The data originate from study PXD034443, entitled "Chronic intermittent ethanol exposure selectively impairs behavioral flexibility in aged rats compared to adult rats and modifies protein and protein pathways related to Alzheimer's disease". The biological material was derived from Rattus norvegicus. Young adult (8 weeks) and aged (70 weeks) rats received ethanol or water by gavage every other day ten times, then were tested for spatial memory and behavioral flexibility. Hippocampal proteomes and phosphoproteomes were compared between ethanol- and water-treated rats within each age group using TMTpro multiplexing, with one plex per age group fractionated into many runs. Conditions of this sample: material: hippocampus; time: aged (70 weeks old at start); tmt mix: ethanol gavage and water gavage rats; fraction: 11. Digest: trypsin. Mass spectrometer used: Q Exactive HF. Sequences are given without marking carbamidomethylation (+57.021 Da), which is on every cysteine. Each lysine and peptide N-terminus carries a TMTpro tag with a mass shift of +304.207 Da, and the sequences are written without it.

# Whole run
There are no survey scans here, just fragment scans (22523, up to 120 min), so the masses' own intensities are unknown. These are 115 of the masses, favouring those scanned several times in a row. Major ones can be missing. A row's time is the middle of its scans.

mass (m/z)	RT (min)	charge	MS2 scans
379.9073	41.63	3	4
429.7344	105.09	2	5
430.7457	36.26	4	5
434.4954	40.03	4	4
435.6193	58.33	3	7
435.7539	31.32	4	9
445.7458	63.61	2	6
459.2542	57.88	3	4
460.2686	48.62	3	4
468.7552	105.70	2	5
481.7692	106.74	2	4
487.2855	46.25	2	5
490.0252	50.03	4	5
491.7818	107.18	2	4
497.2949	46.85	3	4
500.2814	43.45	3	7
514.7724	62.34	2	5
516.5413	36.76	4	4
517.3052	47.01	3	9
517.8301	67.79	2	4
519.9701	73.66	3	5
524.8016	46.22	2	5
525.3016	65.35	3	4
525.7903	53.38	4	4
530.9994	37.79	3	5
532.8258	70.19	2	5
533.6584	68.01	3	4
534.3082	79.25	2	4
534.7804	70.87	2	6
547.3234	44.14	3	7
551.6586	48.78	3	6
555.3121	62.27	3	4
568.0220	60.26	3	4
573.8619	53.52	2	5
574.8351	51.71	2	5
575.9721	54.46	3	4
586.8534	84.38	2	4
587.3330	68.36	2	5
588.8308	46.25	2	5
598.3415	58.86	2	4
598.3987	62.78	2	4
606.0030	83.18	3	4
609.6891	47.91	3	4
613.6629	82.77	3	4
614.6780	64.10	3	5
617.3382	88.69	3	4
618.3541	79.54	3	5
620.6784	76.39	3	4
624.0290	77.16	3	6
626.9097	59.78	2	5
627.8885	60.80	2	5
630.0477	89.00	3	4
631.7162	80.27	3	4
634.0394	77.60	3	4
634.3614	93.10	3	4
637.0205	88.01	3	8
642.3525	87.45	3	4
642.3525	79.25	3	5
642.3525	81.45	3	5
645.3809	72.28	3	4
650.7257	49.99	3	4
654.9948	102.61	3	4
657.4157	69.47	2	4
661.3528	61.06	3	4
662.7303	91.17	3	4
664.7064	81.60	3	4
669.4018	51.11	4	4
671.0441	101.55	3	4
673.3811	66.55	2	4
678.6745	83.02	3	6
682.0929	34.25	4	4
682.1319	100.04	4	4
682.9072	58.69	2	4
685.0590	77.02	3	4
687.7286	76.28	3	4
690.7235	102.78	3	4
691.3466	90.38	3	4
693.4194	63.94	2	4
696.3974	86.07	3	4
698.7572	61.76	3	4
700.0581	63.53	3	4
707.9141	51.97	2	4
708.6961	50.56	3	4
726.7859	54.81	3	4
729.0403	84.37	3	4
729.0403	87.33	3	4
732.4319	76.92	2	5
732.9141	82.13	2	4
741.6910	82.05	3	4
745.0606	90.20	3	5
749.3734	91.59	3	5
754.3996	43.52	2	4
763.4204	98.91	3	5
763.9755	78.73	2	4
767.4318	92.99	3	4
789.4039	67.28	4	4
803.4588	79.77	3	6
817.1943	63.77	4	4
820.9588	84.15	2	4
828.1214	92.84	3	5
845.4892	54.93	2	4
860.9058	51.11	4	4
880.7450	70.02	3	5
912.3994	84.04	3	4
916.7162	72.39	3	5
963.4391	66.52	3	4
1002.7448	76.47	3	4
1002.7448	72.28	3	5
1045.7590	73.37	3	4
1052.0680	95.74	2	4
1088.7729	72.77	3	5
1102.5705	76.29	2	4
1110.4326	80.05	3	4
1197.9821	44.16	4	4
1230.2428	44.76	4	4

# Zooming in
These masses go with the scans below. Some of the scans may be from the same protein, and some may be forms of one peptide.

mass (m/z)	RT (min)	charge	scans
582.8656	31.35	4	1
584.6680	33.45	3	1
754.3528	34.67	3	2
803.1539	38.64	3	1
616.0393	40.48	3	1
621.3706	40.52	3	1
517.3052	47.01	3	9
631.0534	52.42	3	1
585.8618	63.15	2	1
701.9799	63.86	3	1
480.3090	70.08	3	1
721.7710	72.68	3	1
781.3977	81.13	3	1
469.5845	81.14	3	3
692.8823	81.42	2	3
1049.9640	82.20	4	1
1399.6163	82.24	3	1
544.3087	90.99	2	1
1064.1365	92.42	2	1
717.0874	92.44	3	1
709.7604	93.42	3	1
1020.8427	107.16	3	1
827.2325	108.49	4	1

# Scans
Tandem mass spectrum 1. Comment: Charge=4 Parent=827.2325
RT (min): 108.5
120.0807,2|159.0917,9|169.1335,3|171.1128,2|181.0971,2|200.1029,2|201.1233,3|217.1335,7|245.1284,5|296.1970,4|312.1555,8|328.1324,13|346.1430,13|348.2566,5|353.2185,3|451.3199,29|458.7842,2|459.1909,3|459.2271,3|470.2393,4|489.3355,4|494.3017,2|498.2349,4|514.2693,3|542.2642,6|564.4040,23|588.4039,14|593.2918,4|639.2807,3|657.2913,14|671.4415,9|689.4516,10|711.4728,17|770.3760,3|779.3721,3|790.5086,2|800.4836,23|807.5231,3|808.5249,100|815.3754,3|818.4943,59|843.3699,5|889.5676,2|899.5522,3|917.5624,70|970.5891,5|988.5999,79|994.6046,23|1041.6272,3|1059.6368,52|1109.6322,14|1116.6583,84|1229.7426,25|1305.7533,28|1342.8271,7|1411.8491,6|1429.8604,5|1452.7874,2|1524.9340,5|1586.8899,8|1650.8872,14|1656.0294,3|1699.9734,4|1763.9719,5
Assignments:
808.5249	y4
1116.6583	b9
988.5999	b7
917.5624	b6
818.4943	b5
1059.6368	b8
451.3199	y1
1305.7533	y8
1229.7426	b10
564.4040	y2
994.6046	y5
800.4836	b5-H2O
711.4728	y3
588.4039	b3
1109.6322	y6
1650.8872	y11
657.2913	internal PTM[Oxidation]PVD
346.1430	internal PTM[Oxidation]
328.1324	internal PTM[Oxidation]-H2O
689.4516	b4
671.4415	b4-H2O
159.0917	imm W
1586.8899	y11-CH4SO
312.1555	internal PVD
1342.8271	b11
217.1335	internal PF-CO
542.2642	internal PTM[Oxidation]PV
1411.8491	b12-H2O
1524.9340	b13-H2O
245.1284	internal PF
970.5891	b7-H2O
1763.9719	y12
1429.8604	b12
348.2566	a1
498.2349	internal PVDW
489.3355	b2
1699.9734	y12-CH4SO
459.2271	internal LPTM[Oxidation]
1041.6272	b8-H2O
899.5522	b6-H2O
201.1233	internal VT
459.1909	internal M[Oxidation]PVD
1656.0294	b14
889.5676	a6
171.1128	internal VA
1452.7874	y9
200.1029	internal AAG
120.0807	imm F
Best match: ALVTEVAAGLLSLLPTM[Oxidation]PVDWPFLK
Probability: 0.99

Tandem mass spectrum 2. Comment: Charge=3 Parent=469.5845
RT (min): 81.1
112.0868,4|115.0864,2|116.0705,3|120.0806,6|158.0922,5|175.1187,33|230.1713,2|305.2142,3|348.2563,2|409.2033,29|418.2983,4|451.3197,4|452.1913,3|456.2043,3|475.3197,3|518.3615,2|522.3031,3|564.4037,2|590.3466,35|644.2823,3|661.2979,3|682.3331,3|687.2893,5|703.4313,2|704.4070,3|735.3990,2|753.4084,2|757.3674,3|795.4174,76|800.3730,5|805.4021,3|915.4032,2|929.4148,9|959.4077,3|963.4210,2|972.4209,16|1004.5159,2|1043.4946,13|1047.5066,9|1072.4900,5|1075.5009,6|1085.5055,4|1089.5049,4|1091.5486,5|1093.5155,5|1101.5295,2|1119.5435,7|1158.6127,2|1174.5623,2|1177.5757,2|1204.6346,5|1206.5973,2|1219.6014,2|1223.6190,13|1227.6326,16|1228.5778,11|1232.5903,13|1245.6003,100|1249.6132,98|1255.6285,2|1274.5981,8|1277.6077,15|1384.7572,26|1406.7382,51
Assignments:
795.4174	y6
1406.7382	precursor
175.1187	y1
972.4209	y8-NH3
1119.5435	b7
120.0806	imm F
1091.5486	a7
158.0922	y1-NH3
112.0868	imm R-NH3
418.2983	b1
305.2142	whole tag
522.3031	y4
682.3331	y5
475.3197	b2
915.4032	y7-NH3
1101.5295	b7-H2O
Best match: LGDICFSLR with a sodium ion in place of a proton (+21.982 Da); the site is not settled
Probability: 0.90

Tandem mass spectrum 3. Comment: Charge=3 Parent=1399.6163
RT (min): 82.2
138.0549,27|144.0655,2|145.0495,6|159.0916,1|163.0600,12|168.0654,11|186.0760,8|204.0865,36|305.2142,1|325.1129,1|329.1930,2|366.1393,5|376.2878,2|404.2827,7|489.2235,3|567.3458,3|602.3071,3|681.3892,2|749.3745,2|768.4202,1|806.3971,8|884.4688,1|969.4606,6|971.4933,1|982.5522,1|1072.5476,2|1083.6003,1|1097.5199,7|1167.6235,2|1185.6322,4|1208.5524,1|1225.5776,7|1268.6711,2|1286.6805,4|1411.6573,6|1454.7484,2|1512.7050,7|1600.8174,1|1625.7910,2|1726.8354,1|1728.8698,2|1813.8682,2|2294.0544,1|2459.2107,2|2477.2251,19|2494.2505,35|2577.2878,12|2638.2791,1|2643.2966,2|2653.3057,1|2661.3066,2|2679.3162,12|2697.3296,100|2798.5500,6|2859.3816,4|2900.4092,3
Assignments:
2697.3296	Y1
204.0865	HexNAc oxonium
2494.2505	Y0
138.0549	HexNAc fragment oxonium
168.0654	HexNAc-2H2O oxonium
806.3971	y7
186.0760	HexNAc-H2O oxonium
1225.5776	y10
1097.5199	y9
1512.7050	y12
404.2827	b1
1411.6573	y11
969.4606	y8
366.1393	HexHexNAc oxonium
489.2235	y4
2900.4092	Y2
567.3458	b2
602.3071	y5
144.0655	HexNAc fragment oxonium
329.1930	y3
1625.7910	y13
376.2878	a1
1813.8682	y15
1728.8698	b12-NH3
681.3892	b3
749.3745	y6
982.5522	b6
159.0916	imm W
1726.8354	y14
305.2142	whole tag
1208.5524	y10-NH3
768.4202	b4
1083.6003	b7
Best match: VYN[Glycan:HexNAc2Hex8]STLTWQQYGFLCGPR
Probability: 0.90

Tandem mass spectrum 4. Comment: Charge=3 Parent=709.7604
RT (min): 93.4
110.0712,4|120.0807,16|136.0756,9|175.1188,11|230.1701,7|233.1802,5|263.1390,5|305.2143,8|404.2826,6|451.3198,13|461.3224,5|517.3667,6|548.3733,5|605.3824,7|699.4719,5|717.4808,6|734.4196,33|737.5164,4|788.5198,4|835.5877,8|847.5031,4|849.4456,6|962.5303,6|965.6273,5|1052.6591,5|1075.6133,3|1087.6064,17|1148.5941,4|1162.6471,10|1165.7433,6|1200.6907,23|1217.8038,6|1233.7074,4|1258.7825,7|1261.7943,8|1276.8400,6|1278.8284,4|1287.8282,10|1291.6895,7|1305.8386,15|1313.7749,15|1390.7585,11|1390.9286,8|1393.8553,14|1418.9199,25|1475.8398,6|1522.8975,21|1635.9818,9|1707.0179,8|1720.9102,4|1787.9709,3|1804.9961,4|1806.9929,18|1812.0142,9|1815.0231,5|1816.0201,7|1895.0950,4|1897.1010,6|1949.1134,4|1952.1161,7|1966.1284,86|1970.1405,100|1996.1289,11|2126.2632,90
Assignments:
734.4196	y6
1522.8975	b8
120.0807	imm F
1393.8553	b7
175.1188	y1
1390.7585	y12
1162.6471	y10
1635.9818	b9
1261.7943	b6-NH3
1707.0179	b10
305.2143	whole tag
1291.6895	y11
605.3824	y5
962.5303	y8
849.4456	y7
1165.7433	b5
965.6273	b3
1052.6591	b4
1278.8284	b6
737.5164	b1
1075.6133	y9
Best match: KVESLLDELAFVR
Probability: 0.99

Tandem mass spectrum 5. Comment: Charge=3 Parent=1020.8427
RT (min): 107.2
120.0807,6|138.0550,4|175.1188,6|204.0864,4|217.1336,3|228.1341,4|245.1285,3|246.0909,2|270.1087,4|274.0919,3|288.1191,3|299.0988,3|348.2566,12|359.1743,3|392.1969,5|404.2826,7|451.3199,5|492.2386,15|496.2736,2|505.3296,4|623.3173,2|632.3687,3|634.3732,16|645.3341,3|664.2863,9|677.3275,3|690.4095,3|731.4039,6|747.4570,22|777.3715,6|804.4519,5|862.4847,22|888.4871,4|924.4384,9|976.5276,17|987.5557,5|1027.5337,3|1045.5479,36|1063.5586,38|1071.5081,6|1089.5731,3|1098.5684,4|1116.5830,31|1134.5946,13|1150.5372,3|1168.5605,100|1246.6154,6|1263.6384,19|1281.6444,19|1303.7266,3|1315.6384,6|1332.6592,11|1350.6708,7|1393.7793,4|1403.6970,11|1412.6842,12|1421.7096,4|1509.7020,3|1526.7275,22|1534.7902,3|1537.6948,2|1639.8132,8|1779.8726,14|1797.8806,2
Assignments:
1168.5605	y9
1063.5586	b7
1045.5479	b7-H2O
1116.5830	b8-H2O
862.4847	b5
1526.7275	y12
747.4570	b4
1263.6384	b9
1281.6444	y10
976.5276	b6
634.3732	b3
492.2386	y3
1779.8726	b14
1134.5946	b8
1412.6842	y11
1332.6592	b10-H2O
1403.6970	b11-H2O
924.4384	y7
664.2863	y5
1639.8132	y13
404.2826	b1
1350.6708	b10
777.3715	y6
175.1188	y1
1246.6154	b9-NH3
120.0807	imm F
1071.5081	y8
392.1969	internal PFF
270.1087	internal SAE-H2O
1421.7096	b11
228.1341	internal IN
505.3296	b2
245.1285	internal PF
217.1336	internal PF-CO
288.1191	internal SAE
359.1743	internal INM
677.3275	internal PFFLGD
1509.7020	y12-NH3
1534.7902	b12
1797.8806	y15
246.0909	internal NM
Best match: VTEIDNSAESAINMLPFFLGDWMR
Probability: 0.99

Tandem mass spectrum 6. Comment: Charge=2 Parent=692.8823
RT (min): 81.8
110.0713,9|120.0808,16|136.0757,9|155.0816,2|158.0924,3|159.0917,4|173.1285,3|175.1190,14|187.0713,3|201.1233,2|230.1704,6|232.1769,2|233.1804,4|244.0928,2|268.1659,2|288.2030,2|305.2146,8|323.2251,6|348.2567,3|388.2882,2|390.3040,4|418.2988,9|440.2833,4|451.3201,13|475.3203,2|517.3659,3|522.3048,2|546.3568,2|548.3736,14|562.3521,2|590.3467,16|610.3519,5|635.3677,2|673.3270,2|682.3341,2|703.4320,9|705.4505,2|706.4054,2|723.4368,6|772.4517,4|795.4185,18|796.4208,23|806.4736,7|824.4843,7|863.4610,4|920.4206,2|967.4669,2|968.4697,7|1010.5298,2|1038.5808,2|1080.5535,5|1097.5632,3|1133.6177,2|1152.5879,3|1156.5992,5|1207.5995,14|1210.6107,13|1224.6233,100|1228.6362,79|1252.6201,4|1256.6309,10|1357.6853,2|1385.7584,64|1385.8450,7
Relative to scan 2, the neutral mass is about 21.98 Da lighter. Recurring here: scan 2's b1, b2, y1, y4, y5 and y6. Shifted by that mass: scan 2's b7 to 1097.5632.
Assignments:
795.4185	y6
120.0808	imm F
590.3467	b3
175.1190	y1
703.4320	b4
418.2988	b1
305.2146	whole tag
390.3040	a1
863.4610	b5
1097.5632	b7
158.0924	y1-NH3
522.3048	y4
967.4669	y8
1010.5298	b6
682.3341	y5
288.2030	y2
562.3521	a3
475.3203	b2
Best match: LGDICFSLR
Probability: 0.99

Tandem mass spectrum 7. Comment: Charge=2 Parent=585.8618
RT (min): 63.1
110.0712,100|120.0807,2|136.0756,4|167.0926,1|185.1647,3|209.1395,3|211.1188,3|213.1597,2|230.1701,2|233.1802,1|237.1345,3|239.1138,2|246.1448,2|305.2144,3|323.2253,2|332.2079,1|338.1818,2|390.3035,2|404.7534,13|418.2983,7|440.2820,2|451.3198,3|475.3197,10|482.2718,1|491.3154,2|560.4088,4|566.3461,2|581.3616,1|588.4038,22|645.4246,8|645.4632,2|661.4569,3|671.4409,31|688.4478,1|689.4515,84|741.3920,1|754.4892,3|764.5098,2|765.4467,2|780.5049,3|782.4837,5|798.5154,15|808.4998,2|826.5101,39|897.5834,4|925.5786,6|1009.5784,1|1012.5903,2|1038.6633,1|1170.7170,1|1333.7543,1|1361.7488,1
Assignments:
110.0712	imm H
689.4515	b4
826.5101	b5
671.4409	b4-H2O
588.4038	b3
798.5154	a5
404.7534	b5-H2O++
475.3197	b2
418.2983	b1
925.5786	b6
560.4088	a3
897.5834	a6
211.1188	internal TH-CO
185.1647	internal VL-CO
305.2144	whole tag
661.4569	a4
209.1395	internal HV-CO
237.1345	internal HV
239.1138	internal TH
246.1448	y2
213.1597	internal VL
338.1818	internal THV
808.4998	b5-H2O
390.3035	a1
1170.7170	precursor
1038.6633	b7
482.2718	y4
Best match: LGITHVLN
Probability: 0.99

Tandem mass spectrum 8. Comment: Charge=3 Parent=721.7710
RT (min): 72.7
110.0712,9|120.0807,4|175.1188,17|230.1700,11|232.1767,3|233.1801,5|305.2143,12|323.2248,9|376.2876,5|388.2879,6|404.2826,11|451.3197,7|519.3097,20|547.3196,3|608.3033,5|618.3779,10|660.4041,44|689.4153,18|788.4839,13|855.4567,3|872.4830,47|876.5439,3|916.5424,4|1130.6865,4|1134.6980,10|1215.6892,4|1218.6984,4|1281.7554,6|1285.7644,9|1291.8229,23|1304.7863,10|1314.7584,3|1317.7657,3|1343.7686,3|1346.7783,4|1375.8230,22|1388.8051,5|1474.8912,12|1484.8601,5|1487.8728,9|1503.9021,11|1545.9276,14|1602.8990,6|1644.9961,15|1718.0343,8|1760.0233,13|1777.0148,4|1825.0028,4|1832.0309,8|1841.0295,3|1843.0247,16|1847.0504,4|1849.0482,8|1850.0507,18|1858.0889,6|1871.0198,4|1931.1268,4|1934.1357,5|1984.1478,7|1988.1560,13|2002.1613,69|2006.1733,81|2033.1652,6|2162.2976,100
Assignments:
872.4830	y8
660.4041	y6
1291.8229	b7
1375.8230	y10
519.3097	b2
689.4153	b4
175.1188	y1
1644.9961	y13
1545.9276	y12
788.4839	b5
1760.0233	y14
305.2143	whole tag
1474.8912	y11
1503.9021	b9
404.2826	b1
618.3779	b3
1304.7863	y9
1718.0343	b11
1858.0889	b13-H2O
376.2876	a1
547.3196	y5
855.4567	y8-NH3
Best match: VDVAVAKPDLTSALR
Probability: 0.99

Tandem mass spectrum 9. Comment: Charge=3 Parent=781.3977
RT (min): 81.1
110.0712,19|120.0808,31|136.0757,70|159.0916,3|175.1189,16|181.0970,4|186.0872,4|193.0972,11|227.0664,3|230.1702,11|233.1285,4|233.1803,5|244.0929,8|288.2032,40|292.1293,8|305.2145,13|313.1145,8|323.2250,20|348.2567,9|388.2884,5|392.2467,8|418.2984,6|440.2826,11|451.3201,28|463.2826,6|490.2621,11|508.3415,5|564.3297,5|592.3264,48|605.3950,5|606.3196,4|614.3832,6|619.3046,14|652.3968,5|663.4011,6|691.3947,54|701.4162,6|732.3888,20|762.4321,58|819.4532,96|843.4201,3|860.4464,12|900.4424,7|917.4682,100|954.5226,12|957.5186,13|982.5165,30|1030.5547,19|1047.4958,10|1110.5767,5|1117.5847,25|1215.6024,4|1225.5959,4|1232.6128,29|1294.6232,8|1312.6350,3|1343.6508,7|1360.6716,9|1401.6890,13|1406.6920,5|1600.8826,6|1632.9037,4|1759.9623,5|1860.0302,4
Assignments:
917.4682	y8
819.4532	b6
136.0757	imm Y
762.4321	b5
691.3947	b4
592.3264	b3
288.2032	y2
982.5165	b7
1232.6128	y11
1117.5847	y10
732.3888	y6
1030.5547	y9
175.1189	y1
619.3046	y5
305.2145	whole tag
860.4464	y7
954.5226	a7
490.2621	y4
1360.6716	y12
244.0929	internal QD
1294.6232	b10-H2O
292.1293	internal YQ
392.2467	b1
900.4424	y8-NH3
1343.6508	y12-NH3
663.4011	a4
463.2826	b2
564.3297	a3
1110.5767	b8
1225.5959	b9
186.0872	internal GQ
1312.6350	b10
843.4201	y7-NH3
Best match: SAEVAGYQDSIGQLESDLR
Probability: 0.99

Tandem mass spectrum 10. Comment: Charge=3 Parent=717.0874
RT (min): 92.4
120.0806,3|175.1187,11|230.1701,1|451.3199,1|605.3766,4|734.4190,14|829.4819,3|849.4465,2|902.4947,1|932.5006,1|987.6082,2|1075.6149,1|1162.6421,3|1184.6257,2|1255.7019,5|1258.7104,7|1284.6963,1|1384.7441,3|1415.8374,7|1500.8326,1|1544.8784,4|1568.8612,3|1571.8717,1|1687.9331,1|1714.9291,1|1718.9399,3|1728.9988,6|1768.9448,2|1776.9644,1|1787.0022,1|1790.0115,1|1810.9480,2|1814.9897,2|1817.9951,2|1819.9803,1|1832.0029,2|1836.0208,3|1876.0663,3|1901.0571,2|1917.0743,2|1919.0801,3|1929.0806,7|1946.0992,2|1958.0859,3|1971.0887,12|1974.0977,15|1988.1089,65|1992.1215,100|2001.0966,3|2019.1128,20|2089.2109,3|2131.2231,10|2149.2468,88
Assignments:
2149.2468	precursor
734.4190	y6
175.1187	y1
1415.8374	b7
1728.9988	b10
605.3766	y5
1544.8784	b8
1162.6421	y10
1876.0663	b11
829.4819	b9++
120.0806	imm F
987.6082	b3
849.4465	y7
1075.6149	y9
Best match: KVESLLDELAFVR with a sodium ion in place of a proton (+21.982 Da) (unlocalised)
Probability: 0.40
Alternatives: anything else [0.60]

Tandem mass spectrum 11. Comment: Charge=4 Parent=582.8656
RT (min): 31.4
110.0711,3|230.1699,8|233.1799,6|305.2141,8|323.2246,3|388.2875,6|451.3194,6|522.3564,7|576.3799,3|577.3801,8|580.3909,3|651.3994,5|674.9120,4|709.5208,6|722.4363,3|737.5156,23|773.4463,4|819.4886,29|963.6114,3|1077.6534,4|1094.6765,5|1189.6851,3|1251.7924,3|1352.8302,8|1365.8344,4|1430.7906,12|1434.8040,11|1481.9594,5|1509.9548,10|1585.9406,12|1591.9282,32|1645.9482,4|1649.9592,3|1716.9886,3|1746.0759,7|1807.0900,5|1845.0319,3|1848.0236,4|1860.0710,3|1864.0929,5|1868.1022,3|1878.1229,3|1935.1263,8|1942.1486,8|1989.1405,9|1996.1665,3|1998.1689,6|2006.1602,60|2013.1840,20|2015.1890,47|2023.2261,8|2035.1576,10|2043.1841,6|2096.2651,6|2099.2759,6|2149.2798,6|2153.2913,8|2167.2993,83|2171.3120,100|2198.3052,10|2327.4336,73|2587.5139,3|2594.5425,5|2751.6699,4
Assignments:
1591.9282	y9
819.4886	y5
737.5156	b1
1509.9548	b5
305.2141	whole tag
522.3564	y2
451.3194	y1
709.5208	a1
1807.0900	b8
1481.9594	a5
651.3994	y3
1077.6534	b4
674.9120	y7-NH3++
1365.8344	y7
722.4363	y4
1251.7924	y6
963.6114	b3
1878.1229	b9
Best match: KPENKPAEAK
Probability: 0.99

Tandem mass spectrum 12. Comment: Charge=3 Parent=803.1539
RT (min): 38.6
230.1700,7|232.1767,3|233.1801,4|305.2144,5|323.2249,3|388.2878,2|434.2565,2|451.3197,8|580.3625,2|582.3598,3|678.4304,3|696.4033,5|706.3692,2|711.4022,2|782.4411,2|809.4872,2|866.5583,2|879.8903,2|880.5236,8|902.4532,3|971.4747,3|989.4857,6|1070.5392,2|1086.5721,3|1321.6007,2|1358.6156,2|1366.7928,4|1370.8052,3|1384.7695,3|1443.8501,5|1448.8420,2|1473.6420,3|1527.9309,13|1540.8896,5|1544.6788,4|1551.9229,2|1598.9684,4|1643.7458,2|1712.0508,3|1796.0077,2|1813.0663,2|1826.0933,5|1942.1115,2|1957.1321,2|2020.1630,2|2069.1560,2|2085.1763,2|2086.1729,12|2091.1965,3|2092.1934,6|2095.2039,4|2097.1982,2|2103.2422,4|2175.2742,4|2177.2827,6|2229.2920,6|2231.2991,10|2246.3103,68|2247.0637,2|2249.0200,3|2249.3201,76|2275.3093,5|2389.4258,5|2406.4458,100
Assignments:
1527.9309	b6
451.3197	y1
880.5236	y5
696.4033	y3
305.2144	whole tag
1826.0933	b9
1598.9684	b7
1712.0508	b8
582.3598	y2
1957.1321	b10
809.4872	y4
434.2565	b1
866.5583	b2
Best match: EKGGKN[Deamidated]AINMK
Probability: 0.90

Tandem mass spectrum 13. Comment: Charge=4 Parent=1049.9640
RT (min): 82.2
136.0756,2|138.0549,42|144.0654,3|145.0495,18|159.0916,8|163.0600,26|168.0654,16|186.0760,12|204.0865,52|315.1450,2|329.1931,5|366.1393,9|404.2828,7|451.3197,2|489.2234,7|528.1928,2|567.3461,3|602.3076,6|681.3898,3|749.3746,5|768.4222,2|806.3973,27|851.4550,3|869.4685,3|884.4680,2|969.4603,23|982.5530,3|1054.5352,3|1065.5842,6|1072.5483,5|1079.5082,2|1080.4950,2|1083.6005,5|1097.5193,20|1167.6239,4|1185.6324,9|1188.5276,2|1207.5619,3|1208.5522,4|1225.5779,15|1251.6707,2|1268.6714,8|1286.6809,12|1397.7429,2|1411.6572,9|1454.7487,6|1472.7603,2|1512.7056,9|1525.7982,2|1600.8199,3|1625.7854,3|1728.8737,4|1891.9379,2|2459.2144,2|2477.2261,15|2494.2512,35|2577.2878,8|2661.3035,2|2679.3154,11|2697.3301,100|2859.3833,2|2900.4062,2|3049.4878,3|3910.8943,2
Assignments:
2697.3301	Y1
204.0865	HexNAc oxonium
138.0549	HexNAc fragment oxonium
2494.2512	Y0
806.3973	y7
969.4603	y8
1097.5193	y9
168.0654	HexNAc-2H2O oxonium
1225.5779	y10
186.0760	HexNAc-H2O oxonium
1512.7056	y12
366.1393	HexHexNAc oxonium
1411.6572	y11
159.0916	imm W
404.2828	b1
489.2234	y4
1065.5842	b7-H2O
602.3076	y5
1083.6005	b7
329.1931	y3
749.3746	y6
1208.5522	y10-NH3
144.0654	HexNAc fragment oxonium
851.4550	b5-H2O
567.3461	b2
982.5530	b6
1625.7854	y13
869.4685	b5
681.3898	b3
1080.4950	y9-NH3
1251.6707	b8-H2O
768.4222	b4
136.0756	imm Y
1397.7429	b9
315.1450	internal WQ
1525.7982	b10
528.1928	Hex2HexNAc oxonium
2900.4062	Y2
Best match: VYN[Glycan:HexNAc2Hex8]STLTWQQYGFLCGPR
Probability: 0.90

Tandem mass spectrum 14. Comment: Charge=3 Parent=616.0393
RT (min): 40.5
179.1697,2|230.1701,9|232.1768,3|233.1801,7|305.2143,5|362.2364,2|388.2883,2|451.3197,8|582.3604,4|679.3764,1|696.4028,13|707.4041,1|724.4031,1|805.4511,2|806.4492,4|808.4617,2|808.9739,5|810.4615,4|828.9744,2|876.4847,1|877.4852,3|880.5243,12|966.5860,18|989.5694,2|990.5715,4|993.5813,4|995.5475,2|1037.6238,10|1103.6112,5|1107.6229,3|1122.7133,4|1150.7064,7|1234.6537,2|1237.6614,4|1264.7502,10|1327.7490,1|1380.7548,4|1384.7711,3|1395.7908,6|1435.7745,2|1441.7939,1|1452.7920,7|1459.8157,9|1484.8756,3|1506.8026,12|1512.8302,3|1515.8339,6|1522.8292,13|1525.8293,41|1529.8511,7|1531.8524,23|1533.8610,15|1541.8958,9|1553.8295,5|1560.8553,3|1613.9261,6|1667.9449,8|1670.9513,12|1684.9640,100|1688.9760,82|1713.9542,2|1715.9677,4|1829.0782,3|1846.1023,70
Relative to scan 12, the neutral mass is about 561.34 Da lighter. Recurring here: that scan's y1, y2, y3 and y5. Moved by the same mass: that scan's b6 to 966.5860 (b4 here), b7 to 1037.6238 (b5 here), b8 to 1150.7064 (b6 here), b9 to 1264.7502 (b7 here), b10 to 1395.7908 (b8 here).
Assignments:
1846.1023	precursor
966.5860	b4
696.4028	y3
880.5243	y5
1264.7502	b7
1037.6238	b5
451.3197	y1
1150.7064	b6
1395.7908	b8
305.2143	whole tag
582.3604	y2
1122.7133	a6
1484.8756	y8
362.2364	b1
995.5475	y6
679.3764	y3-NH3
Best match: GGKN[Deamidated]AINMK
Probability: 0.99

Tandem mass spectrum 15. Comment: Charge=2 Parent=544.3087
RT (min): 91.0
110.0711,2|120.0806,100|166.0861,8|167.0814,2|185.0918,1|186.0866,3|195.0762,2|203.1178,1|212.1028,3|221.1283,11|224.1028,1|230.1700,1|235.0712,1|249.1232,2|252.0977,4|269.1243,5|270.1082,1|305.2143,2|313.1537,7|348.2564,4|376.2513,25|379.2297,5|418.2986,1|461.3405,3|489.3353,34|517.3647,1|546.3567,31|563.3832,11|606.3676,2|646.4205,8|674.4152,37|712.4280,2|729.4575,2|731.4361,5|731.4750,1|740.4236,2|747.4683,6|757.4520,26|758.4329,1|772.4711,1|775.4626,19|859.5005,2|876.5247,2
Assignments:
120.0806	imm F
674.4152	b4
489.3353	b2
546.3567	b3
757.4520	b5-H2O
376.2513	b1
775.4626	b5
221.1283	internal TF-CO
646.4205	a4
166.0861	y1
313.1537	y2
747.4683	a5
348.2564	a1
186.0866	internal GQ
461.3405	a2
305.2143	whole tag
249.1232	internal TF
758.4329	b5-NH3
Best match: ALGQTFF
Probability: 0.99

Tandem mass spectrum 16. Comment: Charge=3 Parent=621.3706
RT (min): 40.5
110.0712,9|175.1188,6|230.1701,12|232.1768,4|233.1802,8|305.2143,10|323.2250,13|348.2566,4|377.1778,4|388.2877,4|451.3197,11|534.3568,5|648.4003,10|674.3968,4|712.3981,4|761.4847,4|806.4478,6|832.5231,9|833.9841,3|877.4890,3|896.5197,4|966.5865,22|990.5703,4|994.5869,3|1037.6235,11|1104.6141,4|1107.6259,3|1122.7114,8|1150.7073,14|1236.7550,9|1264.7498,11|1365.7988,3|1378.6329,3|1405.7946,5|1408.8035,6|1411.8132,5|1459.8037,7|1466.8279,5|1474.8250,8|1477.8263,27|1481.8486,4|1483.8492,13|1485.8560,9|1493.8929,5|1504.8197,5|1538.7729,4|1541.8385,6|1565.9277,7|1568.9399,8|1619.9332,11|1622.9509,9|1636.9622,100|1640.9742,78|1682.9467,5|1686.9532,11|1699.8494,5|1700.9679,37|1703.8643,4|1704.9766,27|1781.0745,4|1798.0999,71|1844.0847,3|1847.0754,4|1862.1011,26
Relative to scan 14, this peptide measures about 15.99 Da heavier. Recurring here: scan 14's b4, b5, b6, b7 and y1. Moved by the same mass: scan 14's y3 to 712.3981, y5 to 896.5197.
Assignments:
1862.1011	precursor
966.5865	b4
1150.7073	b6
1483.8492	y8-NH3
451.3197	y1
1264.7498	b7
1037.6235	b5
648.4003	y3-CH4SO
305.2143	whole tag
832.5231	y5-CH4SO
1236.7550	a7
1122.7114	a6
534.3568	y2-CH4SO
712.3981	y3
761.4847	y4-CH4SO
896.5197	y5
Best match: GGKN[Deamidated]AINM[Oxidation]K
Probability: 0.50
Alternatives: anything else [0.50]

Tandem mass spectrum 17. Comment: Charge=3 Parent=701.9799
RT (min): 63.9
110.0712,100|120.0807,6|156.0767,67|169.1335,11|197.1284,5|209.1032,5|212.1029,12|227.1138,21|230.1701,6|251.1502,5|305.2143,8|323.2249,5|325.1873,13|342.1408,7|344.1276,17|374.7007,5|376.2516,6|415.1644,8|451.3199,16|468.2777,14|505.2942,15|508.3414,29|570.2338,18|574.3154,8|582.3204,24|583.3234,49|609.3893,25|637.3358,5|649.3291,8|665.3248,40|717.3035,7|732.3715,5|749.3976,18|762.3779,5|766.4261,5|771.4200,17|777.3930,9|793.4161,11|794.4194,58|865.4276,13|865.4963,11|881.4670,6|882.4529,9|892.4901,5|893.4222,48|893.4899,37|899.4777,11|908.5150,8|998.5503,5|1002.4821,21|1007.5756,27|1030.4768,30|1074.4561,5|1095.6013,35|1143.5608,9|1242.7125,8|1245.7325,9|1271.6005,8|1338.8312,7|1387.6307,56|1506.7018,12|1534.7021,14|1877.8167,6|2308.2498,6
Assignments:
110.0712	imm H
156.0767	y1
1387.6307	b9
893.4222	b5
665.3248	b3
1030.4768	b6
1002.4821	a6
227.1138	y2
570.2338	y5
344.1276	internal PMD
505.2942	b2
1534.7021	b10
865.4276	a5
1506.7018	a10
1143.5608	b7
305.2143	whole tag
415.1644	internal PMDA
342.1408	y3
717.3035	y6
120.0807	imm F
376.2516	b1
1877.8167	b13
209.1032	y2-H2O
762.3779	b4
1074.4561	y9
637.3358	a3
251.1502	internal HL
Best match: AECPMHLEDFPMDAH
Probability: 0.99

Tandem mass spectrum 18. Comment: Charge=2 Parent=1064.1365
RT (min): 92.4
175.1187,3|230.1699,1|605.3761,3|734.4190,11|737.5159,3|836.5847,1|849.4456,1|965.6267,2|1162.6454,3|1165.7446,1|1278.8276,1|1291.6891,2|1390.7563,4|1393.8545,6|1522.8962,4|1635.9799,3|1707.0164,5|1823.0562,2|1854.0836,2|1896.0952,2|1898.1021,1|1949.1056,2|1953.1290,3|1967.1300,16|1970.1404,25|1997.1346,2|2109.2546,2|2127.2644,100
The same neutral mass as scan 4, in a different charge state. Recurring here: that scan's b10, y1, y5, y6, y7, y10, y11 and y12.
Assignments:
2127.2644	precursor
734.4190	y6
1393.8545	b7
1707.0164	b10
1522.8962	b8
1390.7563	y12
1162.6454	y10
737.5159	b1
1635.9799	b9
605.3761	y5
175.1187	y1
1291.6891	y11
1854.0836	b11
965.6267	b3
1278.8276	b6
836.5847	b2
849.4456	y7
1165.7446	b5
Best match: KVESLLDELAFVR
Probability: 0.99

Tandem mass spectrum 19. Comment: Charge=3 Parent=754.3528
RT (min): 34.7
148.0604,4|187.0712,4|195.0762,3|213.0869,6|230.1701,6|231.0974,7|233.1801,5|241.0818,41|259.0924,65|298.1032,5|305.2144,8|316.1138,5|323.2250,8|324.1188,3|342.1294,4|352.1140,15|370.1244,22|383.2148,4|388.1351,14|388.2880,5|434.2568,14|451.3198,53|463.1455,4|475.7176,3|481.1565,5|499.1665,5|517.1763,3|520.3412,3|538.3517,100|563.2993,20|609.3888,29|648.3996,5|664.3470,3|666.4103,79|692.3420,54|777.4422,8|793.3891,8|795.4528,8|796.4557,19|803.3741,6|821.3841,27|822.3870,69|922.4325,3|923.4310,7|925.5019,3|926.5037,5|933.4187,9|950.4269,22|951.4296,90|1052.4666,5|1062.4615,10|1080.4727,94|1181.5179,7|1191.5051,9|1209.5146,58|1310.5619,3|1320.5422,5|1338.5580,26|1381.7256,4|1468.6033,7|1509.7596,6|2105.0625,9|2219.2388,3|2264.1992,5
Assignments:
538.3517	y2
666.4103	y4
692.3420	b3
451.3198	y1
609.3888	y3
821.3841	b4
950.4269	b5
370.1244	internal EEE-H2O
563.2993	b2
434.2568	b1
388.1351	internal EEE
793.3891	a4
777.4422	y5-H2O
305.2144	whole tag
795.4528	y5
803.3741	b4-H2O
648.3996	y4-H2O
298.1032	internal EEG-H2O
316.1138	internal EEG
517.1763	internal EEEE
520.3412	y2-H2O
664.3470	a3
922.4325	a5
Best match: EEEEEEEEEEGASK
Probability: 0.99

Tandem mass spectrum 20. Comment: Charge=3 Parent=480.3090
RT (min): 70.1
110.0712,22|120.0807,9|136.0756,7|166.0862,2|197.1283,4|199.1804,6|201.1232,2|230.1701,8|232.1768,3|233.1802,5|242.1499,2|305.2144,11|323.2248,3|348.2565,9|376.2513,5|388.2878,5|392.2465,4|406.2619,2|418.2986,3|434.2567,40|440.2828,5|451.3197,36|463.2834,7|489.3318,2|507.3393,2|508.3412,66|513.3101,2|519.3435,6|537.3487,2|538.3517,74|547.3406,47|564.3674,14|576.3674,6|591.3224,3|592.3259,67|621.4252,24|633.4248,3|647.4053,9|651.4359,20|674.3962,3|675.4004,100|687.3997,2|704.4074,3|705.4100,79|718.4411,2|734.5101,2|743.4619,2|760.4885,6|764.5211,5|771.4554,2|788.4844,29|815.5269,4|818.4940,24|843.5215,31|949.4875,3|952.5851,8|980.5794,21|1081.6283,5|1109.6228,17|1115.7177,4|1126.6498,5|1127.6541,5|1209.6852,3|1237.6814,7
Assignments:
705.4100	b4
592.3259	b3
508.3412	y2
451.3197	y1
818.4940	b5
621.4252	y3
305.2144	whole tag
463.2834	b2
392.2465	b1
687.3997	b4-H2O
734.5101	y4
Best match: SAELLLGK
Probability: 0.99
Likely co-fragmented peptide: ELQLLSK (3+), giving y2 538.3517, b2 547.3406, y3 651.4359, b3 675.4004, y4 764.5211, b4 788.4844

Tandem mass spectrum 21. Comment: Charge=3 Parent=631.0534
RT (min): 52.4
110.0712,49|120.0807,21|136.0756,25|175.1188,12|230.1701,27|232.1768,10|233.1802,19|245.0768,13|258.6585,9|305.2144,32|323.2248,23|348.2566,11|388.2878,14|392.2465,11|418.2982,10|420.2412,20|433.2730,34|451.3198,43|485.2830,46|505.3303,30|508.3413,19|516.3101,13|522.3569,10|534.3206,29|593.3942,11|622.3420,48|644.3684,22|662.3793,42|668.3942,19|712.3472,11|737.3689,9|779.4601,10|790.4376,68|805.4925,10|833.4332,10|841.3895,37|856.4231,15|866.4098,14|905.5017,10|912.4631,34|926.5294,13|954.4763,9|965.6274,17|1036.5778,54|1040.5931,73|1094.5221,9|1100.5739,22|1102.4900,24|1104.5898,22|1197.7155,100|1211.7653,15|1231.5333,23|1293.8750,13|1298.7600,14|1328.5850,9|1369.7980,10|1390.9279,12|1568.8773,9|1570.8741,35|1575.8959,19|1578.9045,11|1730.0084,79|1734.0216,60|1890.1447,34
Assignments:
451.3198	y1
305.2144	whole tag
505.3303	y2-NH3
120.0807	imm F
965.6274	b3
1298.7600	b6
926.5294	y6
593.3942	y3
418.2982	b1
522.3569	y2
1369.7980	b7
779.4601	y5
Best match: IKDFGEAAK
Probability: 0.90

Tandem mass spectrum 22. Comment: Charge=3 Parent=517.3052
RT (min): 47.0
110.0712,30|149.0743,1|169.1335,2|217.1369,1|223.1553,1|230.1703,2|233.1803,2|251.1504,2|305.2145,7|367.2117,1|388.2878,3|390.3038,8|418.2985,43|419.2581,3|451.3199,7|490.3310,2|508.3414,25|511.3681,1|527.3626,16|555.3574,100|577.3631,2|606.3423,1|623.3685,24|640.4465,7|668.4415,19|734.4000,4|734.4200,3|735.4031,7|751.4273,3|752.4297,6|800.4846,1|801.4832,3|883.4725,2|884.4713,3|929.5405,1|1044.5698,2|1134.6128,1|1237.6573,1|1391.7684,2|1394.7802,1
Assignments:
555.3574	b2
418.2985	b1
110.0712	imm H
508.3414	y2
623.3685	y3
668.4415	b3
527.3626	a2
390.3038	a1
305.2145	whole tag
640.4465	a3
451.3199	y1
734.4000	y4-NH3
751.4273	y4
251.1504	internal HL
490.3310	y2-H2O
223.1553	internal HL-CO
606.3423	y3-NH3
Best match: IHLMQN[Deamidated]GK
Probability: 0.99

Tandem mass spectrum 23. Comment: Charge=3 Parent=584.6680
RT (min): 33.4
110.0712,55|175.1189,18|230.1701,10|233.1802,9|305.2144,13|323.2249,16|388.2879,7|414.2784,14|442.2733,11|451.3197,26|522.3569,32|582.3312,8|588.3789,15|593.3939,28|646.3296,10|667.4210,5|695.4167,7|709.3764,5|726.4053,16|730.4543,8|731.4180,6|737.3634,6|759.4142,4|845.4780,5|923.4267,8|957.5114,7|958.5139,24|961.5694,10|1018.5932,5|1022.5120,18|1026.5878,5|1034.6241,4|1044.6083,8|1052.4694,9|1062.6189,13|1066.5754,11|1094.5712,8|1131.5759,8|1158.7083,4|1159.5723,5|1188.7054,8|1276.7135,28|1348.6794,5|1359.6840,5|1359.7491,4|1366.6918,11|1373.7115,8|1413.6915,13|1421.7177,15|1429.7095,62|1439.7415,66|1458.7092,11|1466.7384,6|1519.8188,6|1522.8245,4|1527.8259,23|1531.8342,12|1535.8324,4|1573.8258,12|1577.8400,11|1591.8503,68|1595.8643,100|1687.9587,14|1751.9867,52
Assignments:
110.0712	imm H
1751.9867	precursor
175.1189	y1
726.4053	y6
305.2144	whole tag
1026.5878	b3
709.3764	y6-NH3
1158.7083	y7
Best match: CEKPFLGHR
Probability: 0.90

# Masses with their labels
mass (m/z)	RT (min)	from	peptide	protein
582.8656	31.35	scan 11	KPENKPAEAK	Gabra2
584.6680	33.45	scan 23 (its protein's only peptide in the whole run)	CEKPFLGHR	LIM and senescent cell antigen-like-containing domain protein (A6K3T2) (rests on one peptide)
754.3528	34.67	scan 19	EEEEEEEEEEGASK	Ina
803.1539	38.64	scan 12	EKGGKN[Deamidated]AINMK	Syt1
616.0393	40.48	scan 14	GGKN[Deamidated]AINMK	Syt1
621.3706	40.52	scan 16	GGKN[Deamidated]AINM[Oxidation]K (uncertain)	Syt1, if the peptide is right
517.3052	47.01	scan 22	IHLMQN[Deamidated]GK	Syt1 (or a close relative)
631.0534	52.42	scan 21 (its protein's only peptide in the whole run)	IKDFGEAAK	Ppp1r10 (rests on one peptide)
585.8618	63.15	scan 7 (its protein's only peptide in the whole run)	LGITHVLN	Dusp3 (rests on one peptide)
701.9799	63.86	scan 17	AECPMHLEDFPMDAH	Gabra2 (or a close relative)
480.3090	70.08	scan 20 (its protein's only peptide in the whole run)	SAELLLGK	Kdm3b (rests on one peptide)
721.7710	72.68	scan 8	VDVAVAKPDLTSALR	Ina
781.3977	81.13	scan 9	SAEVAGYQDSIGQLESDLR	Ina
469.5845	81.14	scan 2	LGDICFSLR with a sodium ion in place of a proton (+21.982 Da); the site is not settled	Syt1 (or a close relative)
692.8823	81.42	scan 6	LGDICFSLR	Syt1 (or a close relative)
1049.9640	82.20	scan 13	VYN[Glycan:HexNAc2Hex8]STLTWQQYGFLCGPR	Wfs1
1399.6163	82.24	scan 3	VYN[Glycan:HexNAc2Hex8]STLTWQQYGFLCGPR	Wfs1
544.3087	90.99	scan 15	ALGQTFF	Wfs1
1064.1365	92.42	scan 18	KVESLLDELAFVR	Ina
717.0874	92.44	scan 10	KVESLLDELAFVR plus a sodium ion in place of a proton (+21.982 Da), site not determined (only a guess)	Ina, if the peptide is right
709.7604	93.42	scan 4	KVESLLDELAFVR	Ina
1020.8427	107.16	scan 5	VTEIDNSAESAINMLPFFLGDWMR	Wfs1
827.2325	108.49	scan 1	ALVTEVAAGLLSLLPTM[Oxidation]PVDWPFLK	Wfs1

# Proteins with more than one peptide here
- Scans 1, 3, 5, 13 and 15: 4 peptides of Wolframin ER transmembrane glycoprotein (Wfs1, E9PT53). These scans cover residues 513-544, 714-731 and 764-787 of its 943 residues.
- Scans 2, 6, 12, 14 and 22: 4 peptides of Synaptotagmin-1 (Syt1, P21707). These scans cover residues 94-104, 273-281 and 314-321 of its 421 residues. 2 of the peptides could also come from a close relative. Scan 16 may belong here too.
- Scans 4, 8, 9, 18 and 19: 4 peptides of Alpha-internexin (Ina, P23565). These scans cover residues 216-228, 252-266, 348-366 and 449-462 of its 505 residues. Scan 10 may belong here too.
- Scans 11 and 17: 2 peptides of Gamma-aminobutyric acid receptor subunit alpha-2 (Gabra2, P23576). These scans cover residues 164-178 and 399-408 of its 451 residues. 1 of the peptides could also come from a close relative.